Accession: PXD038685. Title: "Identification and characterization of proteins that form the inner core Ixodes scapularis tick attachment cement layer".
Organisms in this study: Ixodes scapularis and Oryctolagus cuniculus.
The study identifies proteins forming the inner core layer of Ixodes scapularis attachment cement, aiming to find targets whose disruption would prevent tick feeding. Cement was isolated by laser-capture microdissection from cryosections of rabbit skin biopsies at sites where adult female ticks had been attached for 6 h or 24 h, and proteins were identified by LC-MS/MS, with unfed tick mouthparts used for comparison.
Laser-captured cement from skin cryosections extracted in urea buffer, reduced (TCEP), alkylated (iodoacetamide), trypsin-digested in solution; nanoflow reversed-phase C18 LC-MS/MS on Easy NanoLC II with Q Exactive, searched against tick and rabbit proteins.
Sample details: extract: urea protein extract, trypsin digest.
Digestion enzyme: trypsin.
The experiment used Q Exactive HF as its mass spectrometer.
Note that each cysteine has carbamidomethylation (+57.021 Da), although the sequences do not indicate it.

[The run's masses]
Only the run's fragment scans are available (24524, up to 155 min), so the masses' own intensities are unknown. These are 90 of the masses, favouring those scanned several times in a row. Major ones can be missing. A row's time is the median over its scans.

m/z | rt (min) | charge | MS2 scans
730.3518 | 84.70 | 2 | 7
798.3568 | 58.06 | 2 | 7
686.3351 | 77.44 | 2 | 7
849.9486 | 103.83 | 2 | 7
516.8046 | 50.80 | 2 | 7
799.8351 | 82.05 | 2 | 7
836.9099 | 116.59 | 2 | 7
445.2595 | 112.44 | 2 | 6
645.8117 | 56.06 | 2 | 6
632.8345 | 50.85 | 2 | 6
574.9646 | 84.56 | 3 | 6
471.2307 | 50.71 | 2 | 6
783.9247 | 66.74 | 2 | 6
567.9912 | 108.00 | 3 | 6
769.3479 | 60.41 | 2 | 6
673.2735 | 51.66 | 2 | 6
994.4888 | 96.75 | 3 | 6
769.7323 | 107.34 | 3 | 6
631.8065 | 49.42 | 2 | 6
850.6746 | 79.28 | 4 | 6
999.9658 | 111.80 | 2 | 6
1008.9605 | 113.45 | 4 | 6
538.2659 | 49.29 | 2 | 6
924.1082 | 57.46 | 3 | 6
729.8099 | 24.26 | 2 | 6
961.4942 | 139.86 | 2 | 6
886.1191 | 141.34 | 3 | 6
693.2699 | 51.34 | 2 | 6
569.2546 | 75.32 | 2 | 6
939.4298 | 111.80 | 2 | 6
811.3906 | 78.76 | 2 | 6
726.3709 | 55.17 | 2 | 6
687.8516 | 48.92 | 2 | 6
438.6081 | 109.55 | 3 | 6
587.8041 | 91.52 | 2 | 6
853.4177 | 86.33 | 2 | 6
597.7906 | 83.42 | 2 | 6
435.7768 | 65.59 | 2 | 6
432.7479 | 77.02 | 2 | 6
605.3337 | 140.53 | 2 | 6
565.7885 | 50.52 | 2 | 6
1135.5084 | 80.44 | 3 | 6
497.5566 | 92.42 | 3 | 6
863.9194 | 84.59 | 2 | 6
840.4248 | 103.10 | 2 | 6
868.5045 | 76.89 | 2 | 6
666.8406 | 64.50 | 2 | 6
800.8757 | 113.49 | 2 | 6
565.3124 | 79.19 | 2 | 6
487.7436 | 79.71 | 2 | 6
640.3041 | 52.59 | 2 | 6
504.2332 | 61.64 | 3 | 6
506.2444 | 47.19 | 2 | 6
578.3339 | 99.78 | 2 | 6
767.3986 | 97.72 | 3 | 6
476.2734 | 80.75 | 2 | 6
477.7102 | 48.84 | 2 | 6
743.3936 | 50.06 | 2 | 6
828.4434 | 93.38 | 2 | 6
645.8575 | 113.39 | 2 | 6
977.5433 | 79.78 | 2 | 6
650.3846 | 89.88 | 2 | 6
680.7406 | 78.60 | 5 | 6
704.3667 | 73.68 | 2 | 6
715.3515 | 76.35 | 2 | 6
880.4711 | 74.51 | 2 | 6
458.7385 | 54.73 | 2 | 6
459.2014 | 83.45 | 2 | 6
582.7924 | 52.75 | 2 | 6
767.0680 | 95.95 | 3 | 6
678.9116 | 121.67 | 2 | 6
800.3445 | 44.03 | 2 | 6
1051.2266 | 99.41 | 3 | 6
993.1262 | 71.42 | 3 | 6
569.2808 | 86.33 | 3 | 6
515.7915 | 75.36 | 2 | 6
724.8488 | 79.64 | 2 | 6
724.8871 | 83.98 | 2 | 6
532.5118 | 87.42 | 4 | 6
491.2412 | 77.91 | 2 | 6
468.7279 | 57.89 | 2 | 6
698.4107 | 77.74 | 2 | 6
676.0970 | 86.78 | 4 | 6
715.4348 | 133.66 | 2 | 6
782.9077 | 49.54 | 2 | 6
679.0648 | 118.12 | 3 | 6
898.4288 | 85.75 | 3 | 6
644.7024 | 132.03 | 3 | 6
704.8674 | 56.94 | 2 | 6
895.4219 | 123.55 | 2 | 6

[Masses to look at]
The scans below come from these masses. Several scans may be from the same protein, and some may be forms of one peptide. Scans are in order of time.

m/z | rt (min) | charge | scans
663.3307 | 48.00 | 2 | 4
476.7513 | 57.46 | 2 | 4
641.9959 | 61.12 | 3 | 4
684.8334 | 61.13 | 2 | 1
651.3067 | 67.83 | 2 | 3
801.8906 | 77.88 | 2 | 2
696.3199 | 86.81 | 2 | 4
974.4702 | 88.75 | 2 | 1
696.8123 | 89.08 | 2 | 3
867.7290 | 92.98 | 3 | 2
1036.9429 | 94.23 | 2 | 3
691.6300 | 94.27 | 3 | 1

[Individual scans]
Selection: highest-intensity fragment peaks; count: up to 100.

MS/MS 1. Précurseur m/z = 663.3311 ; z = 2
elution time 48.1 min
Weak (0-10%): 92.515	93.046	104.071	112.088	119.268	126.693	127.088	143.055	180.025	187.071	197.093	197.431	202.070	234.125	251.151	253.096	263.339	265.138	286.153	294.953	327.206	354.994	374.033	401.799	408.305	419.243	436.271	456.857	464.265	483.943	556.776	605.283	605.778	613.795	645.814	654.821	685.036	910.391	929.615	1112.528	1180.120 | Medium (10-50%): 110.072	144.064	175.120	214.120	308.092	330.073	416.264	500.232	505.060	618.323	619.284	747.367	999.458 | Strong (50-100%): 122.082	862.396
Shortlist:
- VNLHDESDLQR 0.99
Fragment ions: 110.072 imm H; 112.088 imm R-NH3; 175.120 y1; 197.093 b2-NH3; 214.120 b2; 251.151 int LH; 253.096 int HD; 286.153 y2-NH3; 327.206 b3; 416.264 y3; 436.271 a4; 464.265 b4; 500.232 y8²⁺; 556.776 y9²⁺; 605.283 y10-NH3²⁺; 613.795 y10²⁺; 618.323 y5; 654.821 parent-NH3²⁺; 747.367 y6; 862.396 y7; 910.391 b8; 999.458 y8

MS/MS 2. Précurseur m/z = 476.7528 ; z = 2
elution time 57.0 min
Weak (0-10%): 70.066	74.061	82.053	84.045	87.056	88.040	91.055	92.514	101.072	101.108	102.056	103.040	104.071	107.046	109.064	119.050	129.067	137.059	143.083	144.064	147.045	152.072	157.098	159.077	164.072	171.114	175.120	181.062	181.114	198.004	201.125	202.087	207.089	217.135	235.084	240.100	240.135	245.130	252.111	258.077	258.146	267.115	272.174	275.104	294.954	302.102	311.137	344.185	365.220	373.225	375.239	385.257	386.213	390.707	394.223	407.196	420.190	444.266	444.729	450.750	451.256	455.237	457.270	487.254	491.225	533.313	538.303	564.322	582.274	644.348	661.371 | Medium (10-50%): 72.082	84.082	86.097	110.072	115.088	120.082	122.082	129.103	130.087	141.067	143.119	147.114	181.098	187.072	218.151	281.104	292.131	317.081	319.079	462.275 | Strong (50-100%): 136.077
Shortlist:
- YQQAPFKA 0.99
Fragment ions: 70.066 imm P; 84.045 imm Q-NH3; 84.082 imm K-NH3; 101.072 imm Q; 101.108 imm K; 120.082 imm F; 136.077 imm Y; 201.125 y2-NH3; 218.151 y2; 275.104 b2-NH3; 292.131 b2; 365.220 y3; 373.225 int PFK; 420.190 b3; 444.266 y4-H2O; 462.275 y4; 491.225 b4; 533.313 y5; 644.348 y6-NH3; 661.371 y6

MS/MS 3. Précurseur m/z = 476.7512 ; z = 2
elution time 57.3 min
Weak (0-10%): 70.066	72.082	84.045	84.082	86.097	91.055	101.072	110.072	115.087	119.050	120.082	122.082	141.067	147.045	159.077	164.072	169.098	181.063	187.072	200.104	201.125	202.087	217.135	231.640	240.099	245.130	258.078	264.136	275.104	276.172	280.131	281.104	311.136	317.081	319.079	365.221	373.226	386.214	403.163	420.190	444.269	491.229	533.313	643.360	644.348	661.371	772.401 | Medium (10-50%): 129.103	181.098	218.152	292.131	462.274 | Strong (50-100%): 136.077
Same precursor as scan 2 and at about the same time. The peaks in common include that scan's b2, b3, b4, y2, y3, y4, y5 and y6.
Shortlist:
- YQQAPFKA 0.99
Fragment ions: 70.066 imm P; 84.045 imm Q-NH3; 84.082 imm K-NH3; 101.072 imm Q; 120.082 imm F; 136.077 imm Y; 169.098 int AP; 200.104 int QA; 201.125 y2-NH3; 217.135 int PF-CO; 218.152 y2; 231.640 y4²⁺; 245.130 int PF; 264.136 a2; 275.104 b2-NH3; 276.172 int FK; 292.131 b2; 365.221 y3; 373.226 int PFK; 403.163 b3-NH3; 420.190 b3; 462.274 y4; 491.229 b4; 533.313 y5; 644.348 y6-NH3; 661.371 y6; 772.401 y7-NH3

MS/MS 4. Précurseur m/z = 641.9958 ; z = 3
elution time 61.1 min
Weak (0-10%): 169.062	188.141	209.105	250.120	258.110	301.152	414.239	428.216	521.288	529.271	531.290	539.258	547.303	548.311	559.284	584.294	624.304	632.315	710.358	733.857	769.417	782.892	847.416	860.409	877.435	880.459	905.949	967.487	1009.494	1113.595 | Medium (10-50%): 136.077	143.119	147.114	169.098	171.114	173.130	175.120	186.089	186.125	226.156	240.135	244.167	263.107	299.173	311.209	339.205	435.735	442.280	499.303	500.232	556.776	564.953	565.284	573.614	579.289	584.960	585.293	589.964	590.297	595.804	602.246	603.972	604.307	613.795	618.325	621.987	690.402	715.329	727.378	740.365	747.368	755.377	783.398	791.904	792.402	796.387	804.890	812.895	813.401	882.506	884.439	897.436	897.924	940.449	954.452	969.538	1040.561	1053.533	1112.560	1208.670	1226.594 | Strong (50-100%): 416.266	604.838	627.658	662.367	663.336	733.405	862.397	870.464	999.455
Against scan 1, this peptide measures about 598.32 Da heavier. The peaks in common include scan 1's y3, y5, y6, y7, y8, y8²⁺, y9²⁺ and y10²⁺.
Shortlist:
- LGQEK[+43.0058]VNLHDESDLQR 0.90
Fragment ions: 143.119 a2; 171.114 b2; 175.120 y1; 299.173 b3; 301.152 y5-NH3²⁺; 416.266 y3; 428.216 b4; 500.232 y8²⁺; 531.290 y4; 556.776 y9²⁺; 585.293 y14³⁺; 613.795 y10²⁺; 618.325 y5; 663.336 y11²⁺; 740.365 y12-NH3²⁺; 747.368 y6; 804.890 y13-NH3²⁺; 813.401 y13²⁺; 862.397 y7; 877.435 y14²⁺; 897.436 y15-NH3²⁺; 905.949 y15²⁺; 999.455 y8; 1112.560 y9; 1226.594 y10

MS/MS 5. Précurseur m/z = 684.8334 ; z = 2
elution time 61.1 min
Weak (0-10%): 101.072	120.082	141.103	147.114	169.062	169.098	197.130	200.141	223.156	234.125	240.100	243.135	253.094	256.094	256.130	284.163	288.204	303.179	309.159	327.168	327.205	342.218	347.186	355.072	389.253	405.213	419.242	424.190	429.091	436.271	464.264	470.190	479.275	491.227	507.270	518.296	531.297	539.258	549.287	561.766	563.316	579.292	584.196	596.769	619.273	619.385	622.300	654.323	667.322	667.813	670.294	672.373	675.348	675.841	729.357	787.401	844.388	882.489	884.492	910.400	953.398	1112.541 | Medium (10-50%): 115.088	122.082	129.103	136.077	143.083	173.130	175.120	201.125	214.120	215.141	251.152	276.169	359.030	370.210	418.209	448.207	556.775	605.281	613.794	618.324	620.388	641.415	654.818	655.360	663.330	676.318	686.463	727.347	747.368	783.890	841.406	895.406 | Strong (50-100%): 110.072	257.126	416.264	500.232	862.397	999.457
Compared with scan 1, the neutral mass is about 43.00 Da heavier. Shared peaks include that scan's y3, y5, y6, y7, y8, y8²⁺, y9²⁺ and y10²⁺. Moved by the same mass: that scan's b2 to 257.126, b3 to 370.210, b4 to 507.270, b8 to 953.398.
Shortlist:
- [+43.0058]-VNLHDESDLQR 0.90
Fragment ions: 101.072 imm Q; 110.072 imm H; 115.088 a1; 143.083 b1; 175.120 y1; 223.156 int LH-CO; 240.100 b2-NH3; 251.152 int LH; 253.094 int HD; 257.126 b2; 303.179 y2; 342.218 a3; 370.210 b3; 416.264 y3; 479.275 a4; 491.227 y8-H2O²⁺; 500.232 y8²⁺; 507.270 b4; 531.297 y4; 556.775 y9²⁺; 605.281 y10-NH3²⁺; 613.794 y10²⁺; 618.324 y5; 622.300 b5; 676.318 parent-NH3²⁺; 729.357 y6-H2O; 747.368 y6; 844.388 y7-H2O; 862.397 y7; 953.398 b8; 999.457 y8; 1112.541 y9

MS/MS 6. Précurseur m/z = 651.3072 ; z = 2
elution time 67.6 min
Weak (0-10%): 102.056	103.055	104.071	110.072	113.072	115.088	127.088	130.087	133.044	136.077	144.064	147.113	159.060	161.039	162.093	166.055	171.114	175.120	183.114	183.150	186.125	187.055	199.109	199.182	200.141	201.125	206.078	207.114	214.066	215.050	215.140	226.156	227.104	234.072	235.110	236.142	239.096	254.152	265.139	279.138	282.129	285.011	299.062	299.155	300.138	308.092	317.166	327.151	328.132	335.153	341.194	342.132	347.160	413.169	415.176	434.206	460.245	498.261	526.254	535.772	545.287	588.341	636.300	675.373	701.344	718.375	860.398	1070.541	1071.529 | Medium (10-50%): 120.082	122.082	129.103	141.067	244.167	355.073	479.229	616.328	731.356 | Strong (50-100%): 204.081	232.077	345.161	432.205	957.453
Shortlist:
- CALPEDAIPCR 0.99
Fragment ions: 102.056 imm E; 133.044 a1; 175.120 y1; 199.109 int PE-CO; 204.081 a2; 214.066 b2-H2O; 227.104 int PE; 232.077 b2; 317.166 a3; 327.151 b3-H2O; 335.153 y2; 342.132 int PED; 345.161 b3; 413.169 int PEDA; 415.176 y3-NH3; 432.205 y3; 479.229 y8²⁺; 526.254 int PEDAI; 535.772 y9²⁺; 545.287 y4; 616.328 y5; 731.356 y6; 860.398 y7; 957.453 y8; 1070.541 y9

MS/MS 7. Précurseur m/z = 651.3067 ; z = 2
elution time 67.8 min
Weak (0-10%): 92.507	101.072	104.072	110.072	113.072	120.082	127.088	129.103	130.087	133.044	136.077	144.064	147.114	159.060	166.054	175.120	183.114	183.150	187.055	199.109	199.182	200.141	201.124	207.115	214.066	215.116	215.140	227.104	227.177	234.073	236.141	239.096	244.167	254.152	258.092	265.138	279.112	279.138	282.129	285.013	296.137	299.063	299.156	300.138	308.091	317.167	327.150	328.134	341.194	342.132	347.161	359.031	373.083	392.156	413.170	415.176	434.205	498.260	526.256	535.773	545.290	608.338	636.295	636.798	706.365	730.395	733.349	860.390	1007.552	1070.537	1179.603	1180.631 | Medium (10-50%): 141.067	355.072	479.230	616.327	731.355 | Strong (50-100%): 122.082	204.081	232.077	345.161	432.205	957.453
The same precursor as scan 6 and at about the same time. Shared peaks include scan 6's y4, y5, y6, y7, y8, y8²⁺, y9 and y9²⁺.
Shortlist:
- CALPEDAIPCR 0.99
Fragment ions: 133.044 a1; 175.120 y1; 199.109 int PE-CO; 204.081 a2; 214.066 b2-H2O; 227.104 int PE; 232.077 b2; 258.092 int PC; 317.167 a3; 327.150 b3-H2O; 342.132 int PED; 345.161 b3; 413.170 int PEDA; 415.176 y3-NH3; 432.205 y3; 479.230 y8²⁺; 526.256 int PEDAI; 535.773 y9²⁺; 545.290 y4; 616.327 y5; 731.355 y6; 860.390 y7; 957.453 y8; 1070.537 y9

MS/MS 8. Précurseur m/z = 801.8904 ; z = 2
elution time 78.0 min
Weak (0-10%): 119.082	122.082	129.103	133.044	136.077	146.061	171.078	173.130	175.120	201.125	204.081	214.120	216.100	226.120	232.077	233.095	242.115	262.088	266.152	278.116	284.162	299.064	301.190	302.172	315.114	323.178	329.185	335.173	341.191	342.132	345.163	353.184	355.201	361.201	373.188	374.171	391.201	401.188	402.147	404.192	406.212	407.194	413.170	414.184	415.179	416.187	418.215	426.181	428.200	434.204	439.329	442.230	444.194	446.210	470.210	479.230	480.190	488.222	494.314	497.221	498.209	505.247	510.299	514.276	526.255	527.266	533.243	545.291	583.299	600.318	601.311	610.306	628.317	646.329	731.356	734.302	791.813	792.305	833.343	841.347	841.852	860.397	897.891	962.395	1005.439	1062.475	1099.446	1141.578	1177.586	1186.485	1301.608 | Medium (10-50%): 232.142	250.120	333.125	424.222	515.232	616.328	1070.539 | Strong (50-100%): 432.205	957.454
Compared with scan 6, this peptide measures about 301.17 Da heavier. Recurring here: that scan's y3, y4, y5, y6, y7, y8, y8²⁺ and y9. Shifted by that mass: scan 6's b2 to 533.243 (b5 here), b3 to 646.329 (b6 here).
Shortlist:
- SLTCALPEDAIPCR 0.99
Fragment ions: 133.044 imm C(cam); 173.130 a2; 175.120 y1; 201.125 b2; 204.081 int CA-CO; 232.077 int CA; 262.088 int TC; 284.162 b3-H2O; 302.172 b3; 315.114 int TCA-H2O; 333.125 int TCA; 342.132 int PED; 345.163 int CAL; 413.170 int PEDA; 415.179 y3-NH3; 432.205 y3; 444.194 b4-H2O; 446.210 int LTCA; 479.230 y8²⁺; 505.247 a5; 515.232 b5-H2O; 526.255 int PEDAI; 533.243 b5; 545.291 y4; 616.328 y5; 628.317 b6-H2O; 646.329 b6; 731.356 y6; 860.397 y7; 957.454 y8; 1070.539 y9; 1141.578 y10; 1301.608 y11

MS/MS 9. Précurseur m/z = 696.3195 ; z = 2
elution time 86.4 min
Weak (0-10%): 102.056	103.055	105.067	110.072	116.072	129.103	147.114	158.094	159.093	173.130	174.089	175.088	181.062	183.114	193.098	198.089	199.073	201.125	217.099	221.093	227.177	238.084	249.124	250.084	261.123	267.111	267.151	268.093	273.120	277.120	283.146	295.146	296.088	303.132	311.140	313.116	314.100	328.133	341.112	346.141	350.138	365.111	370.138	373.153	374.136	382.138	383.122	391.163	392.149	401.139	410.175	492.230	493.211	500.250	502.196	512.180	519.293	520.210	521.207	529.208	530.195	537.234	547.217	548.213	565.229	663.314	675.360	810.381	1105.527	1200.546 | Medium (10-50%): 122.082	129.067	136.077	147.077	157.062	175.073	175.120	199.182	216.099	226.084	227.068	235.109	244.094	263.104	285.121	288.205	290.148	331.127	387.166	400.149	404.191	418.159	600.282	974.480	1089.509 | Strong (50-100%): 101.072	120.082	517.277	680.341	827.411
Shortlist:
- SSQDFFYLNDR 0.99
Fragment ions: 101.072 imm Q; 120.082 imm F; 136.077 imm Y; 147.077 a2; 157.062 b2-H2O; 158.094 y1-NH3; 175.073 b2; 175.120 y1; 198.089 int SQ-H2O; 216.099 int SQ; 235.109 int DF-CO; 244.094 int QD; 263.104 int DF; 267.151 int FF-CO; 273.120 y2-NH3; 283.146 int FY-CO; 285.121 b3-H2O; 290.148 y2; 295.146 int FF; 303.132 b3; 311.140 int FY; 313.116 int SQD-H2O; 331.127 int SQD; 387.166 y3-NH3; 391.163 int QDF; 400.149 b4-H2O; 404.191 y3; 410.175 int DFF; 418.159 b4; 500.250 y4-NH3; 517.277 y4; 537.234 a5; 547.217 b5-H2O; 565.229 b5; 600.282 y9-H2O²⁺; 663.314 y5-NH3; 680.341 y5; 810.381 y6-NH3; 827.411 y6; 974.480 y7; 1089.509 y8; 1200.546 y9-NH3

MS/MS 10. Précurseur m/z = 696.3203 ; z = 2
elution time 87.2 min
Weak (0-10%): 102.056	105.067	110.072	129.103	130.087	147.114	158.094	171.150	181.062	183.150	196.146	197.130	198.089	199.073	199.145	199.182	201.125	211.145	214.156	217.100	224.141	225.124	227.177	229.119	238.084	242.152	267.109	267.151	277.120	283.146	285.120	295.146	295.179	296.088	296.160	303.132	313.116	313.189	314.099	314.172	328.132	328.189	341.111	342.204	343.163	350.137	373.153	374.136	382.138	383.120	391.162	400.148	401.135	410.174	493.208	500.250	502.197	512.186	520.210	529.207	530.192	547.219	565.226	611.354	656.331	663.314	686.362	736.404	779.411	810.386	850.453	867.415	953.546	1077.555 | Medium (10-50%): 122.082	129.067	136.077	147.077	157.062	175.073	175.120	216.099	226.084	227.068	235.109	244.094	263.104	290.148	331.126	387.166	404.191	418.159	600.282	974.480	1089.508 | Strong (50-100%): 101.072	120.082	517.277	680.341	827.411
The same precursor as scan 9. Shared peaks include scan 9's y1, y2, y3, y4, y5, y6, y7 and y8.
Shortlist:
- SSQDFFYLNDR 0.99
Fragment ions: 101.072 imm Q; 120.082 imm F; 136.077 imm Y; 147.077 a2; 157.062 b2-H2O; 158.094 y1-NH3; 175.073 b2; 175.120 y1; 198.089 int SQ-H2O; 216.099 int SQ; 235.109 int DF-CO; 244.094 int QD; 263.104 int DF; 267.151 int FF-CO; 285.120 b3-H2O; 290.148 y2; 295.146 int FF; 303.132 b3; 313.116 int SQD-H2O; 331.126 int SQD; 343.163 int LND; 387.166 y3-NH3; 391.162 int QDF; 400.148 b4-H2O; 401.135 b4-NH3; 404.191 y3; 410.174 int DFF; 418.159 b4; 500.250 y4-NH3; 517.277 y4; 547.219 b5-H2O; 565.226 b5; 600.282 y9-H2O²⁺; 663.314 y5-NH3; 680.341 y5; 810.386 y6-NH3; 827.411 y6; 974.480 y7; 1089.508 y8

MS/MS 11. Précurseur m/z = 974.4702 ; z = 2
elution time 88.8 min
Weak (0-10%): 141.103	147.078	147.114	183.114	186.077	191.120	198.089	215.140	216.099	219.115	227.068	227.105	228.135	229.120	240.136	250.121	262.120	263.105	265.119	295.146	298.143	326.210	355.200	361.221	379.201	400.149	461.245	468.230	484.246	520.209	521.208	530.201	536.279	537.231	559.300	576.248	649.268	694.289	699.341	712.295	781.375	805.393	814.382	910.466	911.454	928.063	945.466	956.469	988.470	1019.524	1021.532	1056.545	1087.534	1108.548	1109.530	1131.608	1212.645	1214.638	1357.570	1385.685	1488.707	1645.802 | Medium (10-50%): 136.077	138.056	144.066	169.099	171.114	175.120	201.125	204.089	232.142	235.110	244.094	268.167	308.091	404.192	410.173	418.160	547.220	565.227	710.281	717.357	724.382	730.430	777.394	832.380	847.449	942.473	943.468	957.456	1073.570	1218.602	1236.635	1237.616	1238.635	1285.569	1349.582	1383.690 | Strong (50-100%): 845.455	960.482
Relative to scan 10, this peptide measures about 556.30 Da heavier. Recurring here: that scan's b4 and b5. Moved by the same mass: scan 10's y3 to 960.482 (y8 here), y4 to 1073.570 (y9 here), y5 to 1236.635 (y10 here), y6 to 1383.690 (y11 here), y8 to 1645.802 (y13 here).
Shortlist:
- SSQDFFYLN[+0.9840]DRLGQEK 0.90
Fragment ions: 136.077 imm Y; 147.078 a2; 147.114 y1; 171.114 int LG; 198.089 int SQ-H2O; 201.125 int LN[+0.9840]-CO; 216.099 int SQ; 229.120 int LN[+0.9840]; 235.110 int DF-CO; 244.094 int QD; 263.105 int DF; 295.146 int FF; 400.149 b4-H2O; 410.173 int DFF; 418.160 b4; 461.245 y4; 537.231 a5; 547.220 b5-H2O; 565.227 b5; 694.289 b6-H2O; 712.295 b6; 730.430 y6; 845.455 y7; 942.473 y8-H2O; 960.482 y8; 1056.545 y9-NH3; 1073.570 y9; 1236.635 y10; 1357.570 b11-NH3; 1383.690 y11; 1645.802 y13

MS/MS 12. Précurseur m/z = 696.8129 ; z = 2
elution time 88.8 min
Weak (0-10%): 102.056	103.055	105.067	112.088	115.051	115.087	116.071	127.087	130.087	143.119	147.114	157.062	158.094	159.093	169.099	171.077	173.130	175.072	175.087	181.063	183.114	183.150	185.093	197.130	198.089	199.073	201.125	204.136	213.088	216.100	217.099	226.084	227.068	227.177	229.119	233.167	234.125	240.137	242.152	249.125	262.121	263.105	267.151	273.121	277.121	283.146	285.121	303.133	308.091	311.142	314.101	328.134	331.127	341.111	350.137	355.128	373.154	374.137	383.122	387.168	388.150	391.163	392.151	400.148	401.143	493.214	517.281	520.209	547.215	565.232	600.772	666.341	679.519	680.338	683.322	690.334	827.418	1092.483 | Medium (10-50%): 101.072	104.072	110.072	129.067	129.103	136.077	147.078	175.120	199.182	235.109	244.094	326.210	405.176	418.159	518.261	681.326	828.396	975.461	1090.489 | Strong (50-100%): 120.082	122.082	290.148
Relative to scan 10, this peptide measures about 0.99 Da heavier. Shared peaks include scan 10's b2, b3, b4, b5, y1 and y2. Shifted by that mass: that scan's y3 to 405.176, y4 to 518.261, y5 to 681.326, y6 to 828.396, y7 to 975.461.
Shortlist:
- SSQDFFYLN[+0.9840]DR 0.99
Fragment ions: 101.072 imm Q; 112.088 imm R-NH3; 120.082 imm F; 136.077 imm Y; 147.078 a2; 157.062 b2-H2O; 158.094 y1-NH3; 175.072 b2; 175.120 y1; 198.089 int SQ-H2O; 201.125 int LN[+0.9840]-CO; 216.100 int SQ; 229.119 int LN[+0.9840]; 235.109 int DF-CO; 244.094 int QD; 263.105 int DF; 273.121 y2-NH3; 283.146 int FY-CO; 285.121 b3-H2O; 290.148 y2; 303.133 b3; 311.142 int FY; 331.127 int SQD; 387.168 y3-H2O; 388.150 y3-NH3; 391.163 int QDF; 400.148 b4-H2O; 405.176 y3; 418.159 b4; 518.261 y4; 547.215 b5-H2O; 565.232 b5; 600.772 y9-H2O²⁺; 681.326 y5; 828.396 y6; 975.461 y7; 1090.489 y8

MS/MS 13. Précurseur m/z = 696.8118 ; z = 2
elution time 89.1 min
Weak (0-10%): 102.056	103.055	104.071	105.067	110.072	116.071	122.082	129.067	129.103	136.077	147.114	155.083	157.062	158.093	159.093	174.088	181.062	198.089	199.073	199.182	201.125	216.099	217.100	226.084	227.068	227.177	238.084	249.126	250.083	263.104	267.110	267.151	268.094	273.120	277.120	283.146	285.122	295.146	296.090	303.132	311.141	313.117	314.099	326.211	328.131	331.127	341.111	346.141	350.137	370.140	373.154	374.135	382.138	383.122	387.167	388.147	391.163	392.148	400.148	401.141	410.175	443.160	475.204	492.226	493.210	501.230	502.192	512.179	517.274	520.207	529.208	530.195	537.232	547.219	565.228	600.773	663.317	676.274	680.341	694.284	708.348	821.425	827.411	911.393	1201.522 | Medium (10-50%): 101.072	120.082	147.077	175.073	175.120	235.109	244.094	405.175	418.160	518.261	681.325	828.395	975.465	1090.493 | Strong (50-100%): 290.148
Same precursor as scan 12 and at about the same time. Recurring here: that scan's y1, y2, y3, y4, y5, y6, y7 and y8.
Shortlist:
- SSQDFFYLN[+0.9840]DR 0.99
Fragment ions: 101.072 imm Q; 120.082 imm F; 136.077 imm Y; 147.077 a2; 157.062 b2-H2O; 158.093 y1-NH3; 175.073 b2; 175.120 y1; 198.089 int SQ-H2O; 216.099 int SQ; 235.109 int DF-CO; 244.094 int QD; 263.104 int DF; 267.151 int FF-CO; 273.120 y2-NH3; 283.146 int FY-CO; 285.122 b3-H2O; 290.148 y2; 295.146 int FF; 303.132 b3; 311.141 int FY; 313.117 int SQD-H2O; 331.127 int SQD; 387.167 y3-H2O; 388.147 y3-NH3; 391.163 int QDF; 400.148 b4-H2O; 405.175 y3; 410.175 int DFF; 418.160 b4; 501.230 y4-NH3; 518.261 y4; 537.232 y8-NH3²⁺; 547.219 b5-H2O; 565.228 b5; 600.773 y9-H2O²⁺; 663.317 y5-H2O; 681.325 y5; 694.284 b6-H2O; 828.395 y6; 975.465 y7; 1090.493 y8; 1201.522 y9-NH3

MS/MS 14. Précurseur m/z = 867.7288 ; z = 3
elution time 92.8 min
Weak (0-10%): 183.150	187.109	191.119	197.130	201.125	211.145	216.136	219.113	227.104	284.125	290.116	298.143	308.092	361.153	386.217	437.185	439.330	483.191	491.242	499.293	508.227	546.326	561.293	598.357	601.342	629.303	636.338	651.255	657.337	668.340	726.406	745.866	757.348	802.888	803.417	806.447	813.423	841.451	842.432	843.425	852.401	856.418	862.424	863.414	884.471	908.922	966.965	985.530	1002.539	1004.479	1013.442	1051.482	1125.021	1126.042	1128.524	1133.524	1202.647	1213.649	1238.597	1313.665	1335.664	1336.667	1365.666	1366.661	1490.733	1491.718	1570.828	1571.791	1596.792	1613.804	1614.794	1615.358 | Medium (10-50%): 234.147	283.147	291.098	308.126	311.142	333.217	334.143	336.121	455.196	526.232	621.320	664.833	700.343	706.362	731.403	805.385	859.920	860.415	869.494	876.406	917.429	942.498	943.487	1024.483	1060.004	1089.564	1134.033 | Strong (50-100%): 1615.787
Shortlist:
- N[+0.9840]GYFADVDNNCQIFHVCNVVSK 0.98
Fragment ions: 216.136 y2-H2O; 234.147 y2; 308.126 a3; 333.217 y3; 334.143 int FAD; 336.121 b3; 455.196 a4; 483.191 b4; 546.326 y5; 651.255 b6-H2O; 657.337 y11-NH3²⁺; 706.362 y6; 745.866 y12²⁺; 802.888 y13²⁺; 859.920 y14²⁺; 860.415 y14²⁺ M+1; 908.922 y15-NH3²⁺; 917.429 y15²⁺; 942.498 y8; 966.965 y16²⁺; 1024.483 y17²⁺; 1051.482 y18-NH3²⁺; 1060.004 y18²⁺; 1089.564 y9; 1125.021 y19-NH3²⁺; 1133.524 y19²⁺; 1134.033 y19²⁺ M+1; 1202.647 y10; 1313.665 y11-NH3; 1490.733 y12

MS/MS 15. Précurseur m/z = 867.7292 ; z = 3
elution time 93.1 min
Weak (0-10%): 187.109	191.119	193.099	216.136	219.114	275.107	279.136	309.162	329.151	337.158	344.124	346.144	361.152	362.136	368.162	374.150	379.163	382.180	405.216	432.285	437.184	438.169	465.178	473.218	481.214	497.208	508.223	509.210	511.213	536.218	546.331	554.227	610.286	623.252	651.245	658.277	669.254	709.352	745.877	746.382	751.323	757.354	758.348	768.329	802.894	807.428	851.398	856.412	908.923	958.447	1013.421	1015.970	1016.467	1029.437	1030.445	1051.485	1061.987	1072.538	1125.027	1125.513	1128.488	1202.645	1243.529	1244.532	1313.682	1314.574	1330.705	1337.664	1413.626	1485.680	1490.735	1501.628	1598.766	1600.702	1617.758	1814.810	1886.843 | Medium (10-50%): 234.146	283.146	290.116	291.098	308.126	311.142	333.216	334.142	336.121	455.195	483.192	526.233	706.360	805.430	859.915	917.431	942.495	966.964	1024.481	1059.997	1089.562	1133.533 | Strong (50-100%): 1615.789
The same precursor as scan 14 and at about the same time. Recurring here: that scan's y12²⁺, y13²⁺, y14²⁺, y15²⁺, y16²⁺, y17²⁺, y18²⁺ and y19²⁺.
Shortlist:
- N[+0.9840]GYFADVDNNCQIFHVCNVVSK 0.99
Fragment ions: 187.109 int VS; 191.119 int FA-CO; 216.136 y2-H2O; 219.114 int FA; 234.146 y2; 283.146 int YF-CO; 308.126 a3; 311.142 int YF; 333.216 y3; 334.142 int FAD; 336.121 b3; 344.124 int DNN; 368.162 int GYF; 374.150 int VCN; 382.180 int YFA; 432.285 y4; 455.195 a4; 465.178 b4-H2O; 473.218 int VCNV; 483.192 b4; 497.208 int YFAD; 511.213 int HVCN; 526.233 a5; 536.218 b5-H2O; 546.331 y5; 554.227 b5; 651.245 b6-H2O; 669.254 b6; 706.360 y6; 745.877 y12²⁺; 746.382 y12²⁺ M+1; 768.329 b7; 802.894 y13²⁺; 805.430 y7; 851.398 y14-NH3²⁺; 859.915 y14²⁺; 908.923 y15-NH3²⁺; 917.431 y15²⁺; 942.495 y8; 958.447 y16-NH3²⁺; 966.964 y16²⁺; 1015.970 y17-NH3²⁺; 1016.467 y17-NH3²⁺ M+1; 1024.481 y17²⁺; 1051.485 y18-NH3²⁺; 1059.997 y18²⁺; 1072.538 y9-NH3; 1089.562 y9; 1125.027 y19-NH3²⁺; 1133.533 y19²⁺; 1202.645 y10; 1313.682 y11-NH3; 1330.705 y11; 1490.735 y12

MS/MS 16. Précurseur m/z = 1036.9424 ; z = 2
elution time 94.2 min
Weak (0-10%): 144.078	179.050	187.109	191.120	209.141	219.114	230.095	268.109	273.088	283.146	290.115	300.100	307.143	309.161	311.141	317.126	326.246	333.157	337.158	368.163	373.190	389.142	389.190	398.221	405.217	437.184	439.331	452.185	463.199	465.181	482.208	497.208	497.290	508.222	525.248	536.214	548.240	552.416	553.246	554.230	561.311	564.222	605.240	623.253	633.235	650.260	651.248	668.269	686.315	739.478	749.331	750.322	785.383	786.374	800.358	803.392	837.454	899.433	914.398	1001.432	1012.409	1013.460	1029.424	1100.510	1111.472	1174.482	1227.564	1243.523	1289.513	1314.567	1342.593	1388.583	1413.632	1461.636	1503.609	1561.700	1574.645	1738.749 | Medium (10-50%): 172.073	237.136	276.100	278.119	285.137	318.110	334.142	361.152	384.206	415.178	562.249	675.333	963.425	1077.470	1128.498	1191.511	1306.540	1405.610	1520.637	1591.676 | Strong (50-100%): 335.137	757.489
Shortlist:
- NGYFADVDNNCQIFHVC 0.99
Fragment ions: 144.078 a2; 172.073 b2; 179.050 y1; 191.120 int FA-CO; 209.141 int HV-CO; 219.114 int FA; 237.136 int HV; 278.119 y2; 283.146 int YF-CO; 285.137 int FH; 307.143 a3; 311.141 int YF; 317.126 b3-H2O; 318.110 b3-NH3; 334.142 int FAD; 335.137 b3; 368.163 int GYF; 384.206 int FHV; 398.221 int IFH; 415.178 y3; 465.181 b4-NH3; 482.208 b4; 497.208 int YFAD; 497.290 int IFHV; 525.248 a5; 536.214 b5-NH3; 553.246 b5; 562.249 y4; 650.260 b6-H2O; 651.248 b6-NH3; 668.269 b6; 675.333 y5; 749.331 b7-H2O; 750.322 b7-NH3; 786.374 y6-NH3; 803.392 y6; 963.425 y7; 1077.470 y8; 1174.482 y9-NH3; 1191.511 y9; 1289.513 y10-NH3; 1306.540 y10; 1388.583 y11-NH3; 1405.610 y11; 1503.609 y12-NH3; 1520.637 y12; 1574.645 y13-NH3; 1591.676 y13; 1738.749 y14

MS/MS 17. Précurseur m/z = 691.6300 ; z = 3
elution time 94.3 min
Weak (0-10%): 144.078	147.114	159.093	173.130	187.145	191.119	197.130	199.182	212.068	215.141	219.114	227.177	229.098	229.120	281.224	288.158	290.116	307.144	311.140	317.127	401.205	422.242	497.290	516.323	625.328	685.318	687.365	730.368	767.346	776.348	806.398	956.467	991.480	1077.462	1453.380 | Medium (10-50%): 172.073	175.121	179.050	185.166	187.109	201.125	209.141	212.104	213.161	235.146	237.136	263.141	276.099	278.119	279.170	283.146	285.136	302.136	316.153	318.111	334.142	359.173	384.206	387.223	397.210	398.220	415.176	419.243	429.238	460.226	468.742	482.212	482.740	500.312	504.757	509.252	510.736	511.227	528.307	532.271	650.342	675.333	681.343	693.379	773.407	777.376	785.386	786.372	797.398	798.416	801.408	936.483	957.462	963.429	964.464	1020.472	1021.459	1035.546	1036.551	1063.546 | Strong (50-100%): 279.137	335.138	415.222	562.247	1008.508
Same neutral mass as scan 16, at another charge and at about the same time. Recurring here: that scan's b4, y1, y2, y3, y4, y5, y7 and y8.
Shortlist:
- NGYFADVDNNCQIFHVC 0.99
Fragment ions: 144.078 a2; 172.073 b2; 179.050 y1; 278.119 y2; 307.144 a3; 317.127 b3-H2O; 318.111 b3-NH3; 334.142 int FAD; 335.138 b3; 384.206 int FHV; 398.220 int IFH; 415.176 y3; 482.212 b4; 497.290 int IFHV; 562.247 y4; 675.333 y5; 767.346 b7; 786.372 y6-NH3; 963.429 y7; 1077.462 y8

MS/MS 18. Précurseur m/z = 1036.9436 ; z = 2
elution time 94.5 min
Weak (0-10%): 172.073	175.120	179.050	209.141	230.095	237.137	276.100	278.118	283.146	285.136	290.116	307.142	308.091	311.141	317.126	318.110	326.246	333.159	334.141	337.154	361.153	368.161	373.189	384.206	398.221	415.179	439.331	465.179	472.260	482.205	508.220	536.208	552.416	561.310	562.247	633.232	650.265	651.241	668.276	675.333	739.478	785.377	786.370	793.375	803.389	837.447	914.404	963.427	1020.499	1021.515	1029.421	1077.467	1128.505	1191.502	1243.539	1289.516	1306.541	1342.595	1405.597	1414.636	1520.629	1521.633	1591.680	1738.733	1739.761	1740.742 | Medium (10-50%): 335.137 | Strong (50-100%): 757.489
The same precursor as scan 16 and at about the same time. Shared peaks include scan 16's y7, y8, y9, y10, y11, y12, y13 and y14.
Shortlist:
- NGYFADVDNNCQIFHVC 0.99
Fragment ions: 172.073 b2; 179.050 y1; 278.118 y2; 307.142 a3; 317.126 b3-H2O; 318.110 b3-NH3; 334.141 int FAD; 335.137 b3; 368.161 int GYF; 384.206 int FHV; 398.221 int IFH; 415.179 y3; 465.179 b4-NH3; 482.205 b4; 562.247 y4; 650.265 b6-H2O; 651.241 b6-NH3; 668.276 b6; 675.333 y5; 786.370 y6-NH3; 803.389 y6; 963.427 y7; 1077.467 y8; 1191.502 y9; 1289.516 y10-NH3; 1306.541 y10; 1405.597 y11; 1520.629 y12; 1521.633 y12 M+1; 1591.680 y13; 1738.733 y14

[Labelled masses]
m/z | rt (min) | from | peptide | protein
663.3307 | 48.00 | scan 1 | VNLHDESDLQR | Cuticular protein, putative (B7PLC7)
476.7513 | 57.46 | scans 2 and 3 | YQQAPFKA | Cuticular protein, putative (B7PLC7)
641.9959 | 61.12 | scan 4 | LGQEK[+43.0058]VNLHDESDLQR | Cuticular protein, putative (B7PLC7)
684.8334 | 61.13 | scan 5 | [+43.0058]-VNLHDESDLQR | Cuticular protein, putative (B7PLC7)
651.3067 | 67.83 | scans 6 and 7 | CALPEDAIPCR | Cuticular protein, putative (B7PLC7)
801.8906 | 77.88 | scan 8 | SLTCALPEDAIPCR | Cuticular protein, putative (B7PLC7)
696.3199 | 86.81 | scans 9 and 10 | SSQDFFYLNDR | Cuticular protein, putative (B7PLC7)
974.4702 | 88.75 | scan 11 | SSQDFFYLN[+0.9840]DRLGQEK | Cuticular protein, putative (B7PLC7)
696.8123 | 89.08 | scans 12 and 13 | SSQDFFYLN[+0.9840]DR | Cuticular protein, putative (B7PLC7)
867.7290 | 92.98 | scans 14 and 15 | N[+0.9840]GYFADVDNNCQIFHVCNVVSK | Cuticular protein, putative (B7PLC7)
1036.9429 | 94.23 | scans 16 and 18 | NGYFADVDNNCQIFHVC | Cuticular protein, putative (B7PLC7)
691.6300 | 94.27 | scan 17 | NGYFADVDNNCQIFHVC | Cuticular protein, putative (B7PLC7)

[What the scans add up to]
- Scans 1, 2, 3, 4, 5, 6, 7, 8, 9, 10, 11, 12, 13, 14, 15, 16, 17 and 18: 9 peptides of Cuticular protein, putative (IscW_ISCW006422, B7PLC7). These scans cover residues 83-104, 128-168 and 176-183 of its 183 residues.